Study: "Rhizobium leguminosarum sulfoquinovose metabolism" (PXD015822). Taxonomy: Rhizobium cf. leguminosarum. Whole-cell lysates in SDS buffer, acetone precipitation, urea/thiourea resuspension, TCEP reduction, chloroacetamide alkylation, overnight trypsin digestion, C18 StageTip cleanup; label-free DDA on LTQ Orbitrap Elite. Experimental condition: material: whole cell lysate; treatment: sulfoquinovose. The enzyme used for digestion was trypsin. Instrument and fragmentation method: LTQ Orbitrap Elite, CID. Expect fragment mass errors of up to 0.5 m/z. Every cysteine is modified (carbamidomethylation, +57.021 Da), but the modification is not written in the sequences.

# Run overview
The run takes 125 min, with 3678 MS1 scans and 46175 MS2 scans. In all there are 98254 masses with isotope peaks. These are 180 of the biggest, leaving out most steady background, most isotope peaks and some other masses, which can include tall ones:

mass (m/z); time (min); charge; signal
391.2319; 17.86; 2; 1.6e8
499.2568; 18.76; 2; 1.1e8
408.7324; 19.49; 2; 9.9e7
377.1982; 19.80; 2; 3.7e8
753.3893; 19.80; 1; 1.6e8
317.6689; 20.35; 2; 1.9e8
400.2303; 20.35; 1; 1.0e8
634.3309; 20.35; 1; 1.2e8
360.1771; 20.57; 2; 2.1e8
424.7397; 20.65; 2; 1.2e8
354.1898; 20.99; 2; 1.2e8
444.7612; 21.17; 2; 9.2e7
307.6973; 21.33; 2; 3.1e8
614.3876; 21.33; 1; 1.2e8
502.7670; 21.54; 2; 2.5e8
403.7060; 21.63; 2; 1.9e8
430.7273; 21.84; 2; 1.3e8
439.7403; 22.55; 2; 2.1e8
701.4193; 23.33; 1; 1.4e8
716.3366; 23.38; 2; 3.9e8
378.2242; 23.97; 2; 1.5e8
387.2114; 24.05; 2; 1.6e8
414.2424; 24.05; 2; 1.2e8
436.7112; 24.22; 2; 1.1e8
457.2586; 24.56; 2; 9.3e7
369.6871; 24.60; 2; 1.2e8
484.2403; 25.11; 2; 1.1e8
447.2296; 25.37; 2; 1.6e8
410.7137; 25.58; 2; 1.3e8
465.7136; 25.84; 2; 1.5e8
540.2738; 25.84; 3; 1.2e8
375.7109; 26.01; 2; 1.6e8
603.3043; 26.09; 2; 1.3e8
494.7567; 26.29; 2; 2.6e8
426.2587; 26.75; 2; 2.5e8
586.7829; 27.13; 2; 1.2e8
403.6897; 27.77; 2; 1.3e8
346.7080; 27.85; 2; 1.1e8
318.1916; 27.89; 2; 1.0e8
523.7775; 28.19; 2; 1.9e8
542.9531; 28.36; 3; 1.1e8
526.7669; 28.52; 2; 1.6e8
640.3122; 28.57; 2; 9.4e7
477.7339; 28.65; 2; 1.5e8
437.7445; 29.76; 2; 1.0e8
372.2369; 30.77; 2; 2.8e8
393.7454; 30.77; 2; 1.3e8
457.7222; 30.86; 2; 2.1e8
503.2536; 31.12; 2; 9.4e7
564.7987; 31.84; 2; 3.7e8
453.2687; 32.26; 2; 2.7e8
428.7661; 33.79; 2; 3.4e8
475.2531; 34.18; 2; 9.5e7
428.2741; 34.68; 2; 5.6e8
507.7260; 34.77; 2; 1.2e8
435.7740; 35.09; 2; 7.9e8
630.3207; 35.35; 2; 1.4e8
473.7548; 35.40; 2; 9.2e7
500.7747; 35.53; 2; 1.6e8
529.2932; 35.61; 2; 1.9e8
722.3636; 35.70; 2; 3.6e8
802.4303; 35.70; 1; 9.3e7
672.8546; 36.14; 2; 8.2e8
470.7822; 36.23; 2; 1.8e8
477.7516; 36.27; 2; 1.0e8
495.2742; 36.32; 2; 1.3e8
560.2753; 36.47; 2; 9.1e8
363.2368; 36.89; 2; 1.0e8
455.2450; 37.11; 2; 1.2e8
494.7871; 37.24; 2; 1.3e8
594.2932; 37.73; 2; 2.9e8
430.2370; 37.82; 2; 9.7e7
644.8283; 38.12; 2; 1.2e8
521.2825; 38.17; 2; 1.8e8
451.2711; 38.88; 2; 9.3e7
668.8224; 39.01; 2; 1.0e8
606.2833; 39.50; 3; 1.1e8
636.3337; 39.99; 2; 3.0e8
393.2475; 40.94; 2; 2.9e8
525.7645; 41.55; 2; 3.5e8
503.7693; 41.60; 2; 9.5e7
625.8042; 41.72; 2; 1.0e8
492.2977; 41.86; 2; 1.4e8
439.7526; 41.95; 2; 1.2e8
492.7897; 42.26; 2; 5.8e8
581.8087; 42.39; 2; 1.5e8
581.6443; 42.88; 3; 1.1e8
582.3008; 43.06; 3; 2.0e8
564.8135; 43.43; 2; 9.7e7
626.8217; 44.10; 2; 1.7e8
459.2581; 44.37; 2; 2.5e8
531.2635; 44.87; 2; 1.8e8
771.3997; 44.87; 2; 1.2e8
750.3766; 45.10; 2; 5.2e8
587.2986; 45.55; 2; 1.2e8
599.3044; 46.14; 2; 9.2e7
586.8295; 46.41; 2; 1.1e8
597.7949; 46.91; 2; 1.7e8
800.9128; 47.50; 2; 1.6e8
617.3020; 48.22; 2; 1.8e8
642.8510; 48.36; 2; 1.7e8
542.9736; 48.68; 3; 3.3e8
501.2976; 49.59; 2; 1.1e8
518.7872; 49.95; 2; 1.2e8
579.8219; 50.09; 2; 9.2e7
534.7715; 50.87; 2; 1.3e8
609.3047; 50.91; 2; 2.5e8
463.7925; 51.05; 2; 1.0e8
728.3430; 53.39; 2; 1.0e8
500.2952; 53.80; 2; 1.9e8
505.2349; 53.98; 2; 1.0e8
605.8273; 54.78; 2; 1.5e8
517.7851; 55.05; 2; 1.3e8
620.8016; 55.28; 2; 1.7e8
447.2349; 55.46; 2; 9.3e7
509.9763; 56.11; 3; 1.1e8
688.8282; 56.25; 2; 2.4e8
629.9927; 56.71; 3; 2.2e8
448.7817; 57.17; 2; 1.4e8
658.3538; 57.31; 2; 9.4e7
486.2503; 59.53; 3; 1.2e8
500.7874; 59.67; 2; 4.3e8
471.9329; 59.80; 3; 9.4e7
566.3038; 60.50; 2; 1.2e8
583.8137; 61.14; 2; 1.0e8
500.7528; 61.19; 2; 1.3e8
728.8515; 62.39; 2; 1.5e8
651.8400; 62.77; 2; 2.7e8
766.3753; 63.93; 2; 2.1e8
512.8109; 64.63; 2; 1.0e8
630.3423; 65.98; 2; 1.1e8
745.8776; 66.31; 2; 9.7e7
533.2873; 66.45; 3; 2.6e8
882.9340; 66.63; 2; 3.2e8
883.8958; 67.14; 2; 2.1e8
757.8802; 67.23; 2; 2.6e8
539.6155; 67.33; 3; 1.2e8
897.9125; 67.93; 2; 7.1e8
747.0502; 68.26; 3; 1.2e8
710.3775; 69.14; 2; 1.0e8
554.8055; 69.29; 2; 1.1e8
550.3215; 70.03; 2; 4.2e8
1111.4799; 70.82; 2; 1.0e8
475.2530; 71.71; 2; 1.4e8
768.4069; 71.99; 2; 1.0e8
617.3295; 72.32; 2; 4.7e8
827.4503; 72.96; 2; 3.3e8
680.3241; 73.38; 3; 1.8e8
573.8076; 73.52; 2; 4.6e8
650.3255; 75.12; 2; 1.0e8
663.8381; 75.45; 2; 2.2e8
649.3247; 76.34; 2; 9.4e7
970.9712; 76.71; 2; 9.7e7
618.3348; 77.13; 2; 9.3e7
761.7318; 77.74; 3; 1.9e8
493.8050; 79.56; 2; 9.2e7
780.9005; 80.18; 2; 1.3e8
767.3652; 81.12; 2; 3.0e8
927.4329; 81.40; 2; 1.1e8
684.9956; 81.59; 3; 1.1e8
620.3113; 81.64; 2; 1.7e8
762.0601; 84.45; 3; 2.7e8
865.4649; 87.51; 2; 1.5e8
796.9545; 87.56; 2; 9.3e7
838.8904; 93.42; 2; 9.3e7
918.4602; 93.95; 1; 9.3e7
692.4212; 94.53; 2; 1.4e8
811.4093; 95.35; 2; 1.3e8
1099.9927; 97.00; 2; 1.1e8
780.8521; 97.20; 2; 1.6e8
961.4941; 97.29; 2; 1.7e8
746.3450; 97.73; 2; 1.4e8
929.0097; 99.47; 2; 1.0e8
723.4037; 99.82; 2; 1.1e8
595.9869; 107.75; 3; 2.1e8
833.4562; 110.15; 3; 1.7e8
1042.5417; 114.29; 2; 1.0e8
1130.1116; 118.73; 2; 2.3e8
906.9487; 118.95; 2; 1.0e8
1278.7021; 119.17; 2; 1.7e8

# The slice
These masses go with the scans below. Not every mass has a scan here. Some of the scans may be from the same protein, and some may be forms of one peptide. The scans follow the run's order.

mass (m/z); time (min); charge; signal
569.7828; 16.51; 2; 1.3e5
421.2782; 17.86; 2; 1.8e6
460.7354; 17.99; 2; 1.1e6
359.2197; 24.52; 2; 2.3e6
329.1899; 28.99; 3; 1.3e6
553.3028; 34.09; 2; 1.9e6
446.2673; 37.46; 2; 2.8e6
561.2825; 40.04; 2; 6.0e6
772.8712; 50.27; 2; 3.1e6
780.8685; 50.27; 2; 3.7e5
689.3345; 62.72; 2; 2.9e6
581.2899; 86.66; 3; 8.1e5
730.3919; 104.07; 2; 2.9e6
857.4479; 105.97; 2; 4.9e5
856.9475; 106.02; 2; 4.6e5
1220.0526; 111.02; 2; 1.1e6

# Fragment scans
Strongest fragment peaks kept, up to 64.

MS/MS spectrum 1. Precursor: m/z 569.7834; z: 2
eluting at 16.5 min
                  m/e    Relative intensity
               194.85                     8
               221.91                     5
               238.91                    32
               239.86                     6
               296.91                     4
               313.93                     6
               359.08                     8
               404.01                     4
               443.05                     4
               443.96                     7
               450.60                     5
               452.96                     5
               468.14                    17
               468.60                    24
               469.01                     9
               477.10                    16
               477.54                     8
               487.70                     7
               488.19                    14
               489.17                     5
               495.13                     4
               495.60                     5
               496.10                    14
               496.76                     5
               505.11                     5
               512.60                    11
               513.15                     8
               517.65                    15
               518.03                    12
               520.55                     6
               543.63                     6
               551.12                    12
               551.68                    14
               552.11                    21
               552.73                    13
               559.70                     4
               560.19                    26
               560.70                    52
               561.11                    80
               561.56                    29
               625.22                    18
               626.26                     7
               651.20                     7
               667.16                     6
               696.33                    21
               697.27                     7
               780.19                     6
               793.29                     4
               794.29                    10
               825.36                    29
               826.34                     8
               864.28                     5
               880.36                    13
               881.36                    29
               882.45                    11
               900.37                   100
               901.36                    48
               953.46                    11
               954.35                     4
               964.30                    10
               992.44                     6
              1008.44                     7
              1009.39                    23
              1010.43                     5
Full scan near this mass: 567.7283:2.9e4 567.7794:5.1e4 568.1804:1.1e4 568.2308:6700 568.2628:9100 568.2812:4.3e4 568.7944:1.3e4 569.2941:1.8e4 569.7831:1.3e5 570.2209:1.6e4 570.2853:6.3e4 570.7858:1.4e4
Leading candidate: NAQEAHEAIR
Assignment confidence: 0.99
Other contenders: none in contention
Source protein: DNA topoisomerase 1 (topA, A0A7Y2R2Q6, Rhizobium laguerreae)
Annotated peaks: b3-NH3 at 296.91, b3 at 313.93, y3 at 359.08, b4 at 443.05, y8^2+ at 477.10, y4 at 488.19, y4 isotope at 489.17, b5-H2O at 496.10, y9^2+ at 512.60, precursor-H2O^2+ at 561.11, y5 at 625.22, y5 isotope at 626.26, b6 at 651.20, y6 at 696.33, y6 isotope at 697.27, b7 at 780.19, y7 at 825.36, y7 isotope at 826.34, y8 at 953.46, y8 isotope at 954.35, b9 at 964.30

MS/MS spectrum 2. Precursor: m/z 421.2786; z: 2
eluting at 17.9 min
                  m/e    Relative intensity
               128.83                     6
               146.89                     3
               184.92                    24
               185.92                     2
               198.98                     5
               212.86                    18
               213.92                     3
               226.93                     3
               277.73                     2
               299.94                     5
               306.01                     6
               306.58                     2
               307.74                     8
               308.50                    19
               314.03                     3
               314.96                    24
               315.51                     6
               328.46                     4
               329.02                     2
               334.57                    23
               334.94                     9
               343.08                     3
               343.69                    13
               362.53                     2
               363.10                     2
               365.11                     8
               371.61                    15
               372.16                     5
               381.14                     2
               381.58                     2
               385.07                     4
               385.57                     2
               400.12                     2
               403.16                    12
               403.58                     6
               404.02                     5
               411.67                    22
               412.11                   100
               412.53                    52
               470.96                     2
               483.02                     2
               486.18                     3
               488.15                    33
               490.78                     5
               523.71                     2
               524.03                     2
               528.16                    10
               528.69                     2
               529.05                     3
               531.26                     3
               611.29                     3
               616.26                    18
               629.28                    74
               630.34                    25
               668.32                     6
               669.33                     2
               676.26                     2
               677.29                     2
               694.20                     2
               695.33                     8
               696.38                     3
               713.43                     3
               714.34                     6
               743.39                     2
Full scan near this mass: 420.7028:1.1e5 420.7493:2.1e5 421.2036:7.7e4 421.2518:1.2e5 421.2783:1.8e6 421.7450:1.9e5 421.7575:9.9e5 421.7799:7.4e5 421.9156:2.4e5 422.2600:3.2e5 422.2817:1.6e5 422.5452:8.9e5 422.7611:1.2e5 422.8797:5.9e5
Leading candidate: VLTGKPVK
Assignment confidence: 0.90
Other contenders: none in contention
Source protein: DNA topoisomerase 1 (topA, A0A7Y2R2Q6, Rhizobium laguerreae)
Annotated peaks: y1 at 146.89, a2 at 184.92, b2 at 212.86, b3 at 314.03, y6^2+ at 314.96, y7^2+ at 371.61, precursor-H2O^2+ at 412.11, y5 at 528.16, y6-H2O at 611.29, y6 at 629.28, y6 isotope at 630.34, b7 at 695.33, b7 isotope at 696.38

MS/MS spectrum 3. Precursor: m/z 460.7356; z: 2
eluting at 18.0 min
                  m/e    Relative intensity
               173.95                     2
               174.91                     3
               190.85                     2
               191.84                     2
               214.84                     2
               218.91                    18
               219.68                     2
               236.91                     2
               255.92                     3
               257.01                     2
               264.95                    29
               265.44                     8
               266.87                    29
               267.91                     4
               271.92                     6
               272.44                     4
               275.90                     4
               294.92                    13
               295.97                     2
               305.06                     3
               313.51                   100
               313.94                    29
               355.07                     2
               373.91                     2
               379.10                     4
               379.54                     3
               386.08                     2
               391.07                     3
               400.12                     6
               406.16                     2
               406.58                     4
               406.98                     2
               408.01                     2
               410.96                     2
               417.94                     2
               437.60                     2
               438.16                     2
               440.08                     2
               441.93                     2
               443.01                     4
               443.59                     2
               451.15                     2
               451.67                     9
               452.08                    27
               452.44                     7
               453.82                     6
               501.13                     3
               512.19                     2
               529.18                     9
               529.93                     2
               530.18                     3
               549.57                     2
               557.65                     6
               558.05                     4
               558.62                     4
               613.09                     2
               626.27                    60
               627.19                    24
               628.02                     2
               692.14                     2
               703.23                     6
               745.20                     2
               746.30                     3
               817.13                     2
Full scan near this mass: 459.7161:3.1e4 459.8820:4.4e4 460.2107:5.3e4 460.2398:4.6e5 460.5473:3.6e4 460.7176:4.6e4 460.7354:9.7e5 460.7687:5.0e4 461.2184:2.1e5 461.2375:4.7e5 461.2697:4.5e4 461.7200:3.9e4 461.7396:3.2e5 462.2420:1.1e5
Leading candidate: YMPEKPR
Assignment confidence: 0.90
Other contenders: none in contention
Source protein: DNA topoisomerase 1 (topA, A0A7Y2R2Q6, Rhizobium laguerreae)
Annotated peaks: y1 at 174.91, y4^2+ at 264.95, a2 at 266.87, b2 at 294.92, y5^2+ at 313.51, y6^2+ at 379.10, y3 at 400.12, precursor-H2O^2+ at 451.67, y4 at 529.18, y5 at 626.27, y5 isotope at 627.19, b6 at 746.30

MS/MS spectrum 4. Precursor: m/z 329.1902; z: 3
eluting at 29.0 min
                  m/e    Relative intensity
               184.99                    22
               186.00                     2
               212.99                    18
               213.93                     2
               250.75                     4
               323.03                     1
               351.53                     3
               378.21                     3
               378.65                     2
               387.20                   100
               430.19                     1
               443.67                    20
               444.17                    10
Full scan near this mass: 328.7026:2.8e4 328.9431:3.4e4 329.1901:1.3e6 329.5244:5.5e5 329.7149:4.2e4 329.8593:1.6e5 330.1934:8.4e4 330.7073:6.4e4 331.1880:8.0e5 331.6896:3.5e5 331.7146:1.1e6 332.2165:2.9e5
Leading candidate: VLASFGHVR
Assignment confidence: 0.90
Other contenders: none in contention
Source protein: DNA topoisomerase 1 (topA, A0A7Y2R2Q6, Rhizobium laguerreae)
Annotated peaks: a2 at 184.99, b2 at 212.99, b5-H2O^2+ at 250.75, y6^2+ at 351.53, y7-H2O^2+ at 378.21, y7^2+ at 387.20, y8^2+ at 443.67

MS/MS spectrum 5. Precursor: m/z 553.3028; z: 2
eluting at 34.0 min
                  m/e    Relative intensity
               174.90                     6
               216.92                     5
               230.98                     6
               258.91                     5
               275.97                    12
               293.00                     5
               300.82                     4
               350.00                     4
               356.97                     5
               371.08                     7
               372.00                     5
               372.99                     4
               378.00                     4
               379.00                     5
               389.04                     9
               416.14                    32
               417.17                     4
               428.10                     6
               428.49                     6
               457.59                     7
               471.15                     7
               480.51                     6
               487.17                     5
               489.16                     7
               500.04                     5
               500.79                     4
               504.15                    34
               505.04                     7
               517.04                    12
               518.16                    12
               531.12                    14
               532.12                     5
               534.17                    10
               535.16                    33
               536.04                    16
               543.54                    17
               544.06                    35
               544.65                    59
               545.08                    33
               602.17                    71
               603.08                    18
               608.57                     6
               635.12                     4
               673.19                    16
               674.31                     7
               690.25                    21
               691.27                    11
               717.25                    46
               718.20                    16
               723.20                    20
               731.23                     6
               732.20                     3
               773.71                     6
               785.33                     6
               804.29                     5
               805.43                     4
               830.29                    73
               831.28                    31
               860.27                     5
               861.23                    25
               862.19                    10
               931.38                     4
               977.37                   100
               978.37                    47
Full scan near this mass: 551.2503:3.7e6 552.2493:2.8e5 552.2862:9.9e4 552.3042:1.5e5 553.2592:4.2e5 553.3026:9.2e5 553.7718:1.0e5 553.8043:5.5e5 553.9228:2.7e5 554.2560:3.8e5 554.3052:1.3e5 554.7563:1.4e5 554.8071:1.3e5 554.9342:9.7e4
Leading candidate: KFLDADQIR
Assignment confidence: 0.99
Other contenders: none in contention
Source protein: DNA topoisomerase 1 (topA, A0A7Y2R2Q6, Rhizobium laguerreae)
Annotated peaks: y1 at 174.90, b2 at 275.97, b3-H2O at 371.08, b3 at 389.04, y3 at 416.14, y3 isotope at 417.17, b4-NH3 at 487.17, y8^2+ at 489.16, b4 at 504.15, b4 isotope at 505.04, y4 at 531.12, y4 isotope at 532.12, precursor-H2O^2+ at 544.65, y5 at 602.17, y5 isotope at 603.08, b6-NH3 at 673.19, b6-NH3 isotope at 674.31, b6 at 690.25, b6 isotope at 691.27, y6 at 717.25, y6 isotope at 718.20, y7 at 830.29, y7 isotope at 831.28, b8 at 931.38, y8 at 977.37, y8 isotope at 978.37

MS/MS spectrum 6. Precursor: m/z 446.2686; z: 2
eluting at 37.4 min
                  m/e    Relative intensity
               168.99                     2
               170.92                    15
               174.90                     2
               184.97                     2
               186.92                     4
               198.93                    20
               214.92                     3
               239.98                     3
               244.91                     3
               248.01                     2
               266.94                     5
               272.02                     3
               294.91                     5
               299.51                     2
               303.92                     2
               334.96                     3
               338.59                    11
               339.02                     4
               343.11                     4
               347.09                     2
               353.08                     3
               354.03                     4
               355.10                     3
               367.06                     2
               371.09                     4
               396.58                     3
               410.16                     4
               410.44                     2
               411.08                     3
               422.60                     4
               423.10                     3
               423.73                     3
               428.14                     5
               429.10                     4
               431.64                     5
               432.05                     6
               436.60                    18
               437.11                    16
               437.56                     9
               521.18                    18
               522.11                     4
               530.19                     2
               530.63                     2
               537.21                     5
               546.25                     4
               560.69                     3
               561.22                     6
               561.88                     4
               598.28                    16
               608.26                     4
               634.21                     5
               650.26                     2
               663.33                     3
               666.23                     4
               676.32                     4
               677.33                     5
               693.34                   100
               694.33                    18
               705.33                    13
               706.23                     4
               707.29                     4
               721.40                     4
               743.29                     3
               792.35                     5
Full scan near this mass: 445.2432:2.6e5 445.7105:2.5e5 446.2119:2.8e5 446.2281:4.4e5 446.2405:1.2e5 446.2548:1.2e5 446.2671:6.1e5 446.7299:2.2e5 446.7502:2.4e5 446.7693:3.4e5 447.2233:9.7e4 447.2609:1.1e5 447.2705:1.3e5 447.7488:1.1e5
Leading candidate: VVFNAITK
Assignment confidence: 0.65
Other contenders: something else (prob. 0.35)
Source protein: DNA topoisomerase 1 (topA, A0A7Y2R2Q6, Rhizobium laguerreae), if the peptide is right
Annotated peaks: a2 at 170.92, b2 at 198.93, y2 at 248.01, y3-H2O at 343.11, precursor-H2O^2+ at 437.11, y5 at 546.25, y6 at 693.34, y6 isotope at 694.33, y7 at 792.35

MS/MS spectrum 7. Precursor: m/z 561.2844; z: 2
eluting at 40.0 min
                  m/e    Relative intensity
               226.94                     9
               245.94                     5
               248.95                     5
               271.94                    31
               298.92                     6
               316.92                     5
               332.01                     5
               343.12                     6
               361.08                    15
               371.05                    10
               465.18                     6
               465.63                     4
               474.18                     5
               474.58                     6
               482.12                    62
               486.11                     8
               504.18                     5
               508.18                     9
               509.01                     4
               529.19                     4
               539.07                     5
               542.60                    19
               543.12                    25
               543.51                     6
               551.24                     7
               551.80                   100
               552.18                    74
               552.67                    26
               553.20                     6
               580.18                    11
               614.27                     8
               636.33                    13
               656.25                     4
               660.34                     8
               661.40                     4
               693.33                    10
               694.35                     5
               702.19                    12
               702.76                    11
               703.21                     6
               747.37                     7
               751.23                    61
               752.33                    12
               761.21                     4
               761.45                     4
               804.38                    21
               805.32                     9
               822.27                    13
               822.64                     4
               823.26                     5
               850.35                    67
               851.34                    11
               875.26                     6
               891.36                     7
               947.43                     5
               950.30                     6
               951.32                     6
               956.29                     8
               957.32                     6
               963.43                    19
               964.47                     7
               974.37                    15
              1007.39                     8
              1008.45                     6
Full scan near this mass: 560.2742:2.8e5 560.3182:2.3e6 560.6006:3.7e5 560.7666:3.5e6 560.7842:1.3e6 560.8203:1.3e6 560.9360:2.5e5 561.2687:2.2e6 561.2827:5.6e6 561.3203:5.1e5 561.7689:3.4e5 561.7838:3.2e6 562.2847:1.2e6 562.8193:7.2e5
Leading candidate: SAIVDQFGER
Assignment confidence: 0.99
Other contenders: none in contention
Source protein: DNA topoisomerase 1 (topA, A0A7Y2R2Q6, Rhizobium laguerreae)
Annotated peaks: b3 at 271.94, y3 at 361.08, b4 at 371.05, y8^2+ at 482.12, b5 at 486.11, y4 at 508.18, y4 isotope at 509.01, precursor-H2O^2+ at 551.80, b6 at 614.27, y5 at 636.33, y6 at 751.23, y6 isotope at 752.33, b7 at 761.21, y7 at 850.35, y7 isotope at 851.34, b9 at 947.43, y8 at 963.43, y8 isotope at 964.47

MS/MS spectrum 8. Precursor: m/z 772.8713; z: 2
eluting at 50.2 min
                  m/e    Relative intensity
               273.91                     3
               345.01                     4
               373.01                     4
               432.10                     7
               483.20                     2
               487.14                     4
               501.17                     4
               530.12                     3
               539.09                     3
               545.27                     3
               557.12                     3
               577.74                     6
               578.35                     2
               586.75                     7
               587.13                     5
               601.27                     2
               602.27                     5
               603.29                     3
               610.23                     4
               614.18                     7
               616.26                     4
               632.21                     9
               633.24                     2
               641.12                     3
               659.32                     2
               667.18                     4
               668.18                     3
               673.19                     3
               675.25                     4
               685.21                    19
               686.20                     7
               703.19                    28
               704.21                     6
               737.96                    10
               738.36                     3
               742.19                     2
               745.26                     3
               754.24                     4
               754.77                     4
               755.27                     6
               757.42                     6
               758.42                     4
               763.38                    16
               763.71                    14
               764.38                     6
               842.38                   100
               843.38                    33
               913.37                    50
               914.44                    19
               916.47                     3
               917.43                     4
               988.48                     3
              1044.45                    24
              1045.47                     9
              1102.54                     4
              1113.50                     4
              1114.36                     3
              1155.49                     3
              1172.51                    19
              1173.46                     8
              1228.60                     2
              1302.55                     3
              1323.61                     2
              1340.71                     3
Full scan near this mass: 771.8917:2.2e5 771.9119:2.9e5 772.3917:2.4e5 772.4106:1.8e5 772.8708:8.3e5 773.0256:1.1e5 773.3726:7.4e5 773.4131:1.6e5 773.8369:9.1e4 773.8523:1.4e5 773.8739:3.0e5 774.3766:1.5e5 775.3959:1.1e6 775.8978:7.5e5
Leading candidate: TDGVQMAPEAIDAAR
Assignment confidence: 0.99
Other contenders: none in contention
Source protein: DNA topoisomerase 1 (topA, A0A7Y2R2Q6, Rhizobium laguerreae)
Annotated peaks: b3 at 273.91, y4 at 432.10, b5-H2O at 483.20, b5 at 501.17, y5 at 545.27, y11^2+ at 586.75, b6-H2O at 614.18, y6 at 616.26, b6 at 632.21, b6 isotope at 633.24, a7 at 675.25, b7-H2O at 685.21, b7 at 703.19, b7 isotope at 704.21, y7 at 745.26, precursor-H2O^2+ at 763.71, y8 at 842.38, y8 isotope at 843.38, y9 at 913.37, y9 isotope at 914.44, y10 at 1044.45, y10 isotope at 1045.47, b11 at 1113.50, b11 isotope at 1114.36, y11-NH3 at 1155.49, y11 at 1172.51, y11 isotope at 1173.46, b12 at 1228.60

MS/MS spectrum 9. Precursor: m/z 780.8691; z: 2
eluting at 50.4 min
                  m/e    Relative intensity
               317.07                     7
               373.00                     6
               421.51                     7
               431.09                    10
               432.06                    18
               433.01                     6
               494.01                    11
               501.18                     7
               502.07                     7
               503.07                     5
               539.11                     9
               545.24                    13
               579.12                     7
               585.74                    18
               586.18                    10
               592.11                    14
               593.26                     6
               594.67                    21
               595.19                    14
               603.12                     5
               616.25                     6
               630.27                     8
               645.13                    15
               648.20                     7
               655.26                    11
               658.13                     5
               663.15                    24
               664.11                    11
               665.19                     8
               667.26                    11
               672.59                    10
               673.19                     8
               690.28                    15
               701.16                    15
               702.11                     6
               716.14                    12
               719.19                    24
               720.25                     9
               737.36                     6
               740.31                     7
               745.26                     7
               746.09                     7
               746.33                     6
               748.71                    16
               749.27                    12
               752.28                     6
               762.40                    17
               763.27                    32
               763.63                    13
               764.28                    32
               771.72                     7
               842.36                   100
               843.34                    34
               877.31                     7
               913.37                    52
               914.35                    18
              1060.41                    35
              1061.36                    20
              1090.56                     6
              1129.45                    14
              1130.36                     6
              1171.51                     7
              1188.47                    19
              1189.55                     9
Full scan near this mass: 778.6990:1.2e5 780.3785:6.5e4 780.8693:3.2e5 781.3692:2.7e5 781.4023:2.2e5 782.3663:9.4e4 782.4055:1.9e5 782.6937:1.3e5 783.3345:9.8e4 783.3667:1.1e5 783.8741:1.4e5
Relative to scan 8, this peptide measures about 16.00 Da heavier. Shared peaks include scan 8's b5, y4, y5, y6, y7, y8 and y9. Shifted by that mass: that scan's b6 to 648.20, b7 to 719.19, b11 to 1129.45, y10 to 1060.41, y11 to 1188.47.
Leading candidate: TDGVQM[+15.9949]APEAIDAAR
Assignment confidence: 0.99
Other contenders: none in contention
Source protein: DNA topoisomerase 1 (topA, A0A7Y2R2Q6, Rhizobium laguerreae)
Annotated peaks: y3 at 317.07, b4 at 373.00, y4 at 432.06, y4 isotope at 433.01, b5 at 501.18, y5 at 545.24, y11^2+ at 594.67, y6 at 616.25, b6-H2O at 630.27, b6 at 648.20, b7-H2O at 701.16, b7 at 719.19, b7 isotope at 720.25, y7 at 745.26, y8 at 842.36, y8 isotope at 843.34, y9 at 913.37, y9 isotope at 914.35, y10 at 1060.41, y10 isotope at 1061.36, b11 at 1129.45, b11 isotope at 1130.36, y11-NH3 at 1171.51, y11 at 1188.47, y11 isotope at 1189.55

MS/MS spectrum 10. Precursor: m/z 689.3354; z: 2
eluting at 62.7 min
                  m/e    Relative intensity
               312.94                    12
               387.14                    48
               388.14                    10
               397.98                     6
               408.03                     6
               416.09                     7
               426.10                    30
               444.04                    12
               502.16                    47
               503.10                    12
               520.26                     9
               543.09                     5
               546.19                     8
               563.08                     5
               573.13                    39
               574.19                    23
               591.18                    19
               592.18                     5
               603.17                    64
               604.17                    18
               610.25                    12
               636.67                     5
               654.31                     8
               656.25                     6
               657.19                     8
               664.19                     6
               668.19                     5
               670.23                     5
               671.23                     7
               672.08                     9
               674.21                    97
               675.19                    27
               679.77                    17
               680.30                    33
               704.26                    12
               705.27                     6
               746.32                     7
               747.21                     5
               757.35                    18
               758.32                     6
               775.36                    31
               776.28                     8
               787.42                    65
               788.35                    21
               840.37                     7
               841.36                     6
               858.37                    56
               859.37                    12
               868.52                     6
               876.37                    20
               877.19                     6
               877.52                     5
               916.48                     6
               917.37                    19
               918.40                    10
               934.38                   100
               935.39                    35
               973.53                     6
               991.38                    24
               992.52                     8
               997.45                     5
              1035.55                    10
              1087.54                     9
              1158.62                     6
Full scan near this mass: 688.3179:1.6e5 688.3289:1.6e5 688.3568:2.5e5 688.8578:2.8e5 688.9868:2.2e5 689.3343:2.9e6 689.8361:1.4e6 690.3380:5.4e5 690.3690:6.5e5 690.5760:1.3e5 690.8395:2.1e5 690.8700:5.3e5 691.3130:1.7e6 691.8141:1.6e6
Leading candidate: SADGLFLATDPDR
Assignment confidence: 0.99
Other contenders: none in contention
Source protein: DNA topoisomerase 1 (topA, A0A7Y2R2Q6, Rhizobium laguerreae)
Annotated peaks: b4-H2O at 312.94, y3 at 387.14, y3 isotope at 388.14, a5 at 416.09, b5-H2O at 426.10, b5 at 444.04, y4 at 502.16, y4 isotope at 503.10, b6-H2O at 573.13, b6 at 591.18, b6 isotope at 592.18, y5 at 603.17, y5 isotope at 604.17, y11^2+ at 610.25, y6-H2O at 656.25, y6-NH3 at 657.19, y6 at 674.21, y6 isotope at 675.19, precursor-H2O^2+ at 680.30, b7 at 704.26, b7 isotope at 705.27, b8-H2O at 757.35, b8 at 775.36, b8 isotope at 776.28, y7 at 787.42, y7 isotope at 788.35, b9-H2O at 858.37, b9-H2O isotope at 859.37, b9 at 876.37, b9 isotope at 877.19, y8-H2O at 916.48, y8-NH3 at 917.37, y8-NH3 isotope at 918.40, y8 at 934.38, y8 isotope at 935.39, b10-H2O at 973.53, b10 at 991.38, b10 isotope at 992.52, y10-NH3 at 1087.54

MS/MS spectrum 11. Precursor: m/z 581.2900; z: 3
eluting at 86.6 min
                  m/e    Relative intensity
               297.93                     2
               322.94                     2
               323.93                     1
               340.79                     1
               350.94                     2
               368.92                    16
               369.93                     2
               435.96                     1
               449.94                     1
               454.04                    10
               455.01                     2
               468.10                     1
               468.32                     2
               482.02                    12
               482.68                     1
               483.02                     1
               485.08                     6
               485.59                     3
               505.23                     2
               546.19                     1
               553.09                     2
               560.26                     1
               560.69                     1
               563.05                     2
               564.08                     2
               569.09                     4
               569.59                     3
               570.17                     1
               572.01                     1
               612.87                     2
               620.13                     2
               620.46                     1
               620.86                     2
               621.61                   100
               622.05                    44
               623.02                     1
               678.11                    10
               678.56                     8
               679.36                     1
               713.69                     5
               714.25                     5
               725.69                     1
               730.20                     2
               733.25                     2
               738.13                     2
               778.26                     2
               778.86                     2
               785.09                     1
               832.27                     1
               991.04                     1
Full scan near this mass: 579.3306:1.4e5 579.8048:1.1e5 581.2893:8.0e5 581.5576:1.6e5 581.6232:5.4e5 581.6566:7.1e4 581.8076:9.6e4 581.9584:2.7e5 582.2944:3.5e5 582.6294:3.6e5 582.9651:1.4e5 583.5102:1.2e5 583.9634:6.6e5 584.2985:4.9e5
Leading candidate: EGEAISWHVLDMLNK
Assignment confidence: 0.99
Other contenders: none in contention
Source protein: DNA topoisomerase 1 (topA, A0A7Y2R2Q6, Rhizobium laguerreae)
Annotated peaks: b4-H2O at 368.92, b4-H2O isotope at 369.93, b5-H2O at 482.02, y8^2+ at 485.08, y5 at 620.13, y10^2+ at 621.61, y11^2+ at 678.11, y12^2+ at 713.69

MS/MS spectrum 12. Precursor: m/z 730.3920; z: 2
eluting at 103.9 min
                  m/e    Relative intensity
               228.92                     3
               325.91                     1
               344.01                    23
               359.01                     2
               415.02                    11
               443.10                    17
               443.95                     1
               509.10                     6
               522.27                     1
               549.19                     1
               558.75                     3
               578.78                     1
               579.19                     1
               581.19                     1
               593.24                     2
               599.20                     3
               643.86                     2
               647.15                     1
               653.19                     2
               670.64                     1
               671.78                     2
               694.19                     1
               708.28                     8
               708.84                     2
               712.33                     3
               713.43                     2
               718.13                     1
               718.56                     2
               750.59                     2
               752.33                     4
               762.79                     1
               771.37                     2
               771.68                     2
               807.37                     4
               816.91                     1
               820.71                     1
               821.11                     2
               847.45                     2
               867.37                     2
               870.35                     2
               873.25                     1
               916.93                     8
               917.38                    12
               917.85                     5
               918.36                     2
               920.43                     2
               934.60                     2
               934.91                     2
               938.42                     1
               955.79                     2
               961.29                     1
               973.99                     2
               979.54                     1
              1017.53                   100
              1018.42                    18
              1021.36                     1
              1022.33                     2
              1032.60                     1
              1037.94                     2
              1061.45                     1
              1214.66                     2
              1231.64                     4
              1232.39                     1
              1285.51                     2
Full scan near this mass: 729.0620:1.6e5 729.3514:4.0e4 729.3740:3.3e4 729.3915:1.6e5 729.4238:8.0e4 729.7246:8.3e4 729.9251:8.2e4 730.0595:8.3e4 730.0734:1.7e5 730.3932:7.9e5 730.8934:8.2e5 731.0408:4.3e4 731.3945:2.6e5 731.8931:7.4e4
Leading candidate: DIDVPLVDAYLAR
Assignment confidence: 0.50
Other contenders: DLDVPLVDAYLAR (prob. 0.50)
Source protein: DNA topoisomerase 1 (topA, A0A7Y2R2Q6, Rhizobium laguerreae)
Annotated peaks (best match): b3 at 344.01, a4 at 415.02, b4 at 443.10, b4 isotope at 443.95, y9^2+ at 509.10, y10^2+ at 558.75, y6 at 708.28, b7 at 752.33, y7 at 807.37, y9 at 1017.53, y9 isotope at 1018.42, y11 at 1231.64

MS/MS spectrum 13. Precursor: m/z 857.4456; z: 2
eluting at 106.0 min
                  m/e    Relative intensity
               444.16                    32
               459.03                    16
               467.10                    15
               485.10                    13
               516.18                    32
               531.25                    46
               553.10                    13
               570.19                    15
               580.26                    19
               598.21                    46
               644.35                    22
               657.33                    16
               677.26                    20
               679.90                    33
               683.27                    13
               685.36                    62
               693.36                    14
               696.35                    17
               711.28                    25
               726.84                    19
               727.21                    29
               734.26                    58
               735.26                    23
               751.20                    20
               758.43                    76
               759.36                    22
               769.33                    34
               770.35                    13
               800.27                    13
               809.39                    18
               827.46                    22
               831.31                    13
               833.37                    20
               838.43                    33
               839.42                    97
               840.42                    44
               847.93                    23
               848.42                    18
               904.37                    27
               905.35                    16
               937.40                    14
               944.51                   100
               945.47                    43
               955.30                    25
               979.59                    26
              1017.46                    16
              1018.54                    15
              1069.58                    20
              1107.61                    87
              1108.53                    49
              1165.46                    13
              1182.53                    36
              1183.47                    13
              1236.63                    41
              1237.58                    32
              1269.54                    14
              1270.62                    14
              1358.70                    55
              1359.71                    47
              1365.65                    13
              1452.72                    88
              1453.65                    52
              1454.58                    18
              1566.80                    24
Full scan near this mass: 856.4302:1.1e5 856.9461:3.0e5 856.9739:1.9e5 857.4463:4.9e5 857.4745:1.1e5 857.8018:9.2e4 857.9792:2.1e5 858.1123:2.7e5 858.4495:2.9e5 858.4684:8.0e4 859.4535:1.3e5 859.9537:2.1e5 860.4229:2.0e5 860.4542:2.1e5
Leading candidate: FISEEYWNISALLK as its M+1 isotope
Assignment confidence: 0.99
Other contenders: none in contention
Source protein: DNA topoisomerase 1 (topA, A0A7Y2R2Q6, Rhizobium laguerreae)
Annotated peaks: y4 at 444.16, y5 at 531.25, y6 at 644.35, y11^2+ at 683.27, y12^2+ at 726.84, y7 at 758.43, y7 isotope at 759.36, b6 at 769.33, b6 isotope at 770.35, precursor-H2O^2+ at 847.93, b7-H2O at 937.40, y8 at 944.51, y8 isotope at 945.47, b7 at 955.30, y9 at 1107.61, y9 isotope at 1108.53, b9-NH3 at 1165.46, b9 at 1182.53, b9 isotope at 1183.47, y10 at 1236.63, y10 isotope at 1237.58, b10 at 1269.54, y11 at 1365.65, y12 at 1452.72, b13 at 1566.80

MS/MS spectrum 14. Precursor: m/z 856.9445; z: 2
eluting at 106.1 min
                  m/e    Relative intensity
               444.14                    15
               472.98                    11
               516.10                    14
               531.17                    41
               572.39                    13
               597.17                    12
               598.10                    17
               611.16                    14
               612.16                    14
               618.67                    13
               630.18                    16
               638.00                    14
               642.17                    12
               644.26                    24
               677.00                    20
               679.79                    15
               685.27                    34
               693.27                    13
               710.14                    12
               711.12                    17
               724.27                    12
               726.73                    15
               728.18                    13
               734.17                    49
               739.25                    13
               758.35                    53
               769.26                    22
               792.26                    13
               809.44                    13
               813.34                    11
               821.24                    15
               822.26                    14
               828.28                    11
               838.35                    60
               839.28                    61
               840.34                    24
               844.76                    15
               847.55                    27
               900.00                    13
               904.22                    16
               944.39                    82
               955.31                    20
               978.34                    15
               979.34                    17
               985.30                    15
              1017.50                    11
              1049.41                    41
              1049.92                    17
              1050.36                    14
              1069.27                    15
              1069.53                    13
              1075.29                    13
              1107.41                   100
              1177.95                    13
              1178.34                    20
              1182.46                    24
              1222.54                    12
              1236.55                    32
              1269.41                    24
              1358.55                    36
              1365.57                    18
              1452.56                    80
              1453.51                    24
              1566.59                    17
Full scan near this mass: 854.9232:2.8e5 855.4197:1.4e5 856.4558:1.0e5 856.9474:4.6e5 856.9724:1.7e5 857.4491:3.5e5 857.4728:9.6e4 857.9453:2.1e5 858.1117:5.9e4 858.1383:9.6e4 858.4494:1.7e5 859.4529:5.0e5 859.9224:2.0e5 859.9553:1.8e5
Leading candidate: FISEEYWNISALLK
Assignment confidence: 0.99
Other contenders: none in contention
Source protein: DNA topoisomerase 1 (topA, A0A7Y2R2Q6, Rhizobium laguerreae)
Annotated peaks: y4 at 444.14, y5 at 531.17, y10^2+ at 618.67, y6 at 644.26, y12^2+ at 726.73, y7 at 758.35, b6 at 769.26, y8 at 944.39, b7 at 955.31, b8 at 1069.27, y9 at 1107.41, b9 at 1182.46, y10 at 1236.55, b10 at 1269.41, y11 at 1365.57, y12 at 1452.56, b13 at 1566.59

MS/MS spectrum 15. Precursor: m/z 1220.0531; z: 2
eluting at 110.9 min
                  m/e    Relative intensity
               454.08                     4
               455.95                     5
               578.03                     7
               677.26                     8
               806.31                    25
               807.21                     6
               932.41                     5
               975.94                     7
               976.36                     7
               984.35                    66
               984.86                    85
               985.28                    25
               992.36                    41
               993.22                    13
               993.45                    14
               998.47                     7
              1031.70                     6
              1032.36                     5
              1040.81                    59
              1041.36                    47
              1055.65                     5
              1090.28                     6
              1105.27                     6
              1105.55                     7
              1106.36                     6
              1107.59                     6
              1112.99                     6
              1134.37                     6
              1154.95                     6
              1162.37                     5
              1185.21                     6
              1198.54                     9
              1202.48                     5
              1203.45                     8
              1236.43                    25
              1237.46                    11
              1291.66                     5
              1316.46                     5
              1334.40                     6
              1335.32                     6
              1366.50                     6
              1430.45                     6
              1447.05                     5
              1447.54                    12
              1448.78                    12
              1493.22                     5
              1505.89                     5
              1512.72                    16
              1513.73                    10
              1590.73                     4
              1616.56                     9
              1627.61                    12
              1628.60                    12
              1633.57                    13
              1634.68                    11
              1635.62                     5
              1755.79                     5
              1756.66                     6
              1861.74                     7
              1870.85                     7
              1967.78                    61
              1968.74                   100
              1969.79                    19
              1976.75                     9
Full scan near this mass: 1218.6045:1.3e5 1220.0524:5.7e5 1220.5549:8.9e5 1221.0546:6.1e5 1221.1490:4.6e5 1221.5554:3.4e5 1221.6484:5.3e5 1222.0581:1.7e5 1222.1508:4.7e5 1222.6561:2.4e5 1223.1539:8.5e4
Leading candidate: DGSVLPDQDFEMLWEVDSASAK
Assignment confidence: 0.50
Other contenders: DGSVLPDQDFEMIWEVDSASAK (prob. 0.50)
Source protein: DNA topoisomerase 1 (topA, A0A7Y2R2Q6, Rhizobium laguerreae)
Annotated peaks (best match): b5-H2O at 454.08, y6 at 578.03, y7 at 677.26, y8 at 806.31, y8 isotope at 807.21, y17^2+ at 984.86, y9 at 992.36, y9 isotope at 993.22, y18^2+ at 1040.81, y10 at 1105.55, y10 isotope at 1106.36, y21^2+ at 1162.37, b11 at 1203.45, y11 at 1236.43, y11 isotope at 1237.46, b12-H2O at 1316.46, b12 at 1334.40, b12 isotope at 1335.32, b13-NH3 at 1430.45, b13 at 1447.54, y13 at 1512.72, y13 isotope at 1513.73, b14-NH3 at 1616.56, y14 at 1627.61, y14 isotope at 1628.60, b14 at 1633.57, b14 isotope at 1634.68, y15 at 1755.79, y15 isotope at 1756.66, b16 at 1861.74, y16 at 1870.85, y17 at 1967.78, b17 at 1976.75

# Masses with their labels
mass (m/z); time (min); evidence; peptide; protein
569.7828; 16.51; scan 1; NAQEAHEAIR; topA
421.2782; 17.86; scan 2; VLTGKPVK; topA
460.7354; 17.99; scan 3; YMPEKPR; topA
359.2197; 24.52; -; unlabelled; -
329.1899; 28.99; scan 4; VLASFGHVR; topA
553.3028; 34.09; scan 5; KFLDADQIR; topA
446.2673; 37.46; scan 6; VVFNAITK (uncertain); topA, if the peptide is right
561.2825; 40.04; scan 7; SAIVDQFGER; topA
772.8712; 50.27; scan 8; TDGVQMAPEAIDAAR; topA
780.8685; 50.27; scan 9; TDGVQM[+15.9949]APEAIDAAR; topA
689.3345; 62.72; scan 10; SADGLFLATDPDR; topA
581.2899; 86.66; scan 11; EGEAISWHVLDMLNK; topA
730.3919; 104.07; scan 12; DIDVPLVDAYLAR (I or L uncertain); topA
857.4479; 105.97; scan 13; FISEEYWNISALLK as its M+1 isotope; topA
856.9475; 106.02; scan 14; FISEEYWNISALLK; topA
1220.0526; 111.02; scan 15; DGSVLPDQDFEMLWEVDSASAK (I or L uncertain); topA

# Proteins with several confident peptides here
- Scans 1, 2, 3, 4, 5, 7, 8, 9, 10, 11, 12, 13, 14 and 15: 12 peptides of DNA topoisomerase 1 (topA, A0A7Y2R2Q6, Rhizobium laguerreae). These scans cover residues 25-33, 39-60, 71-98, 101-108, 129-141, 187-200, 306-337, 345-354 and 367-375 of its 884 residues. Scan 6 may belong here too.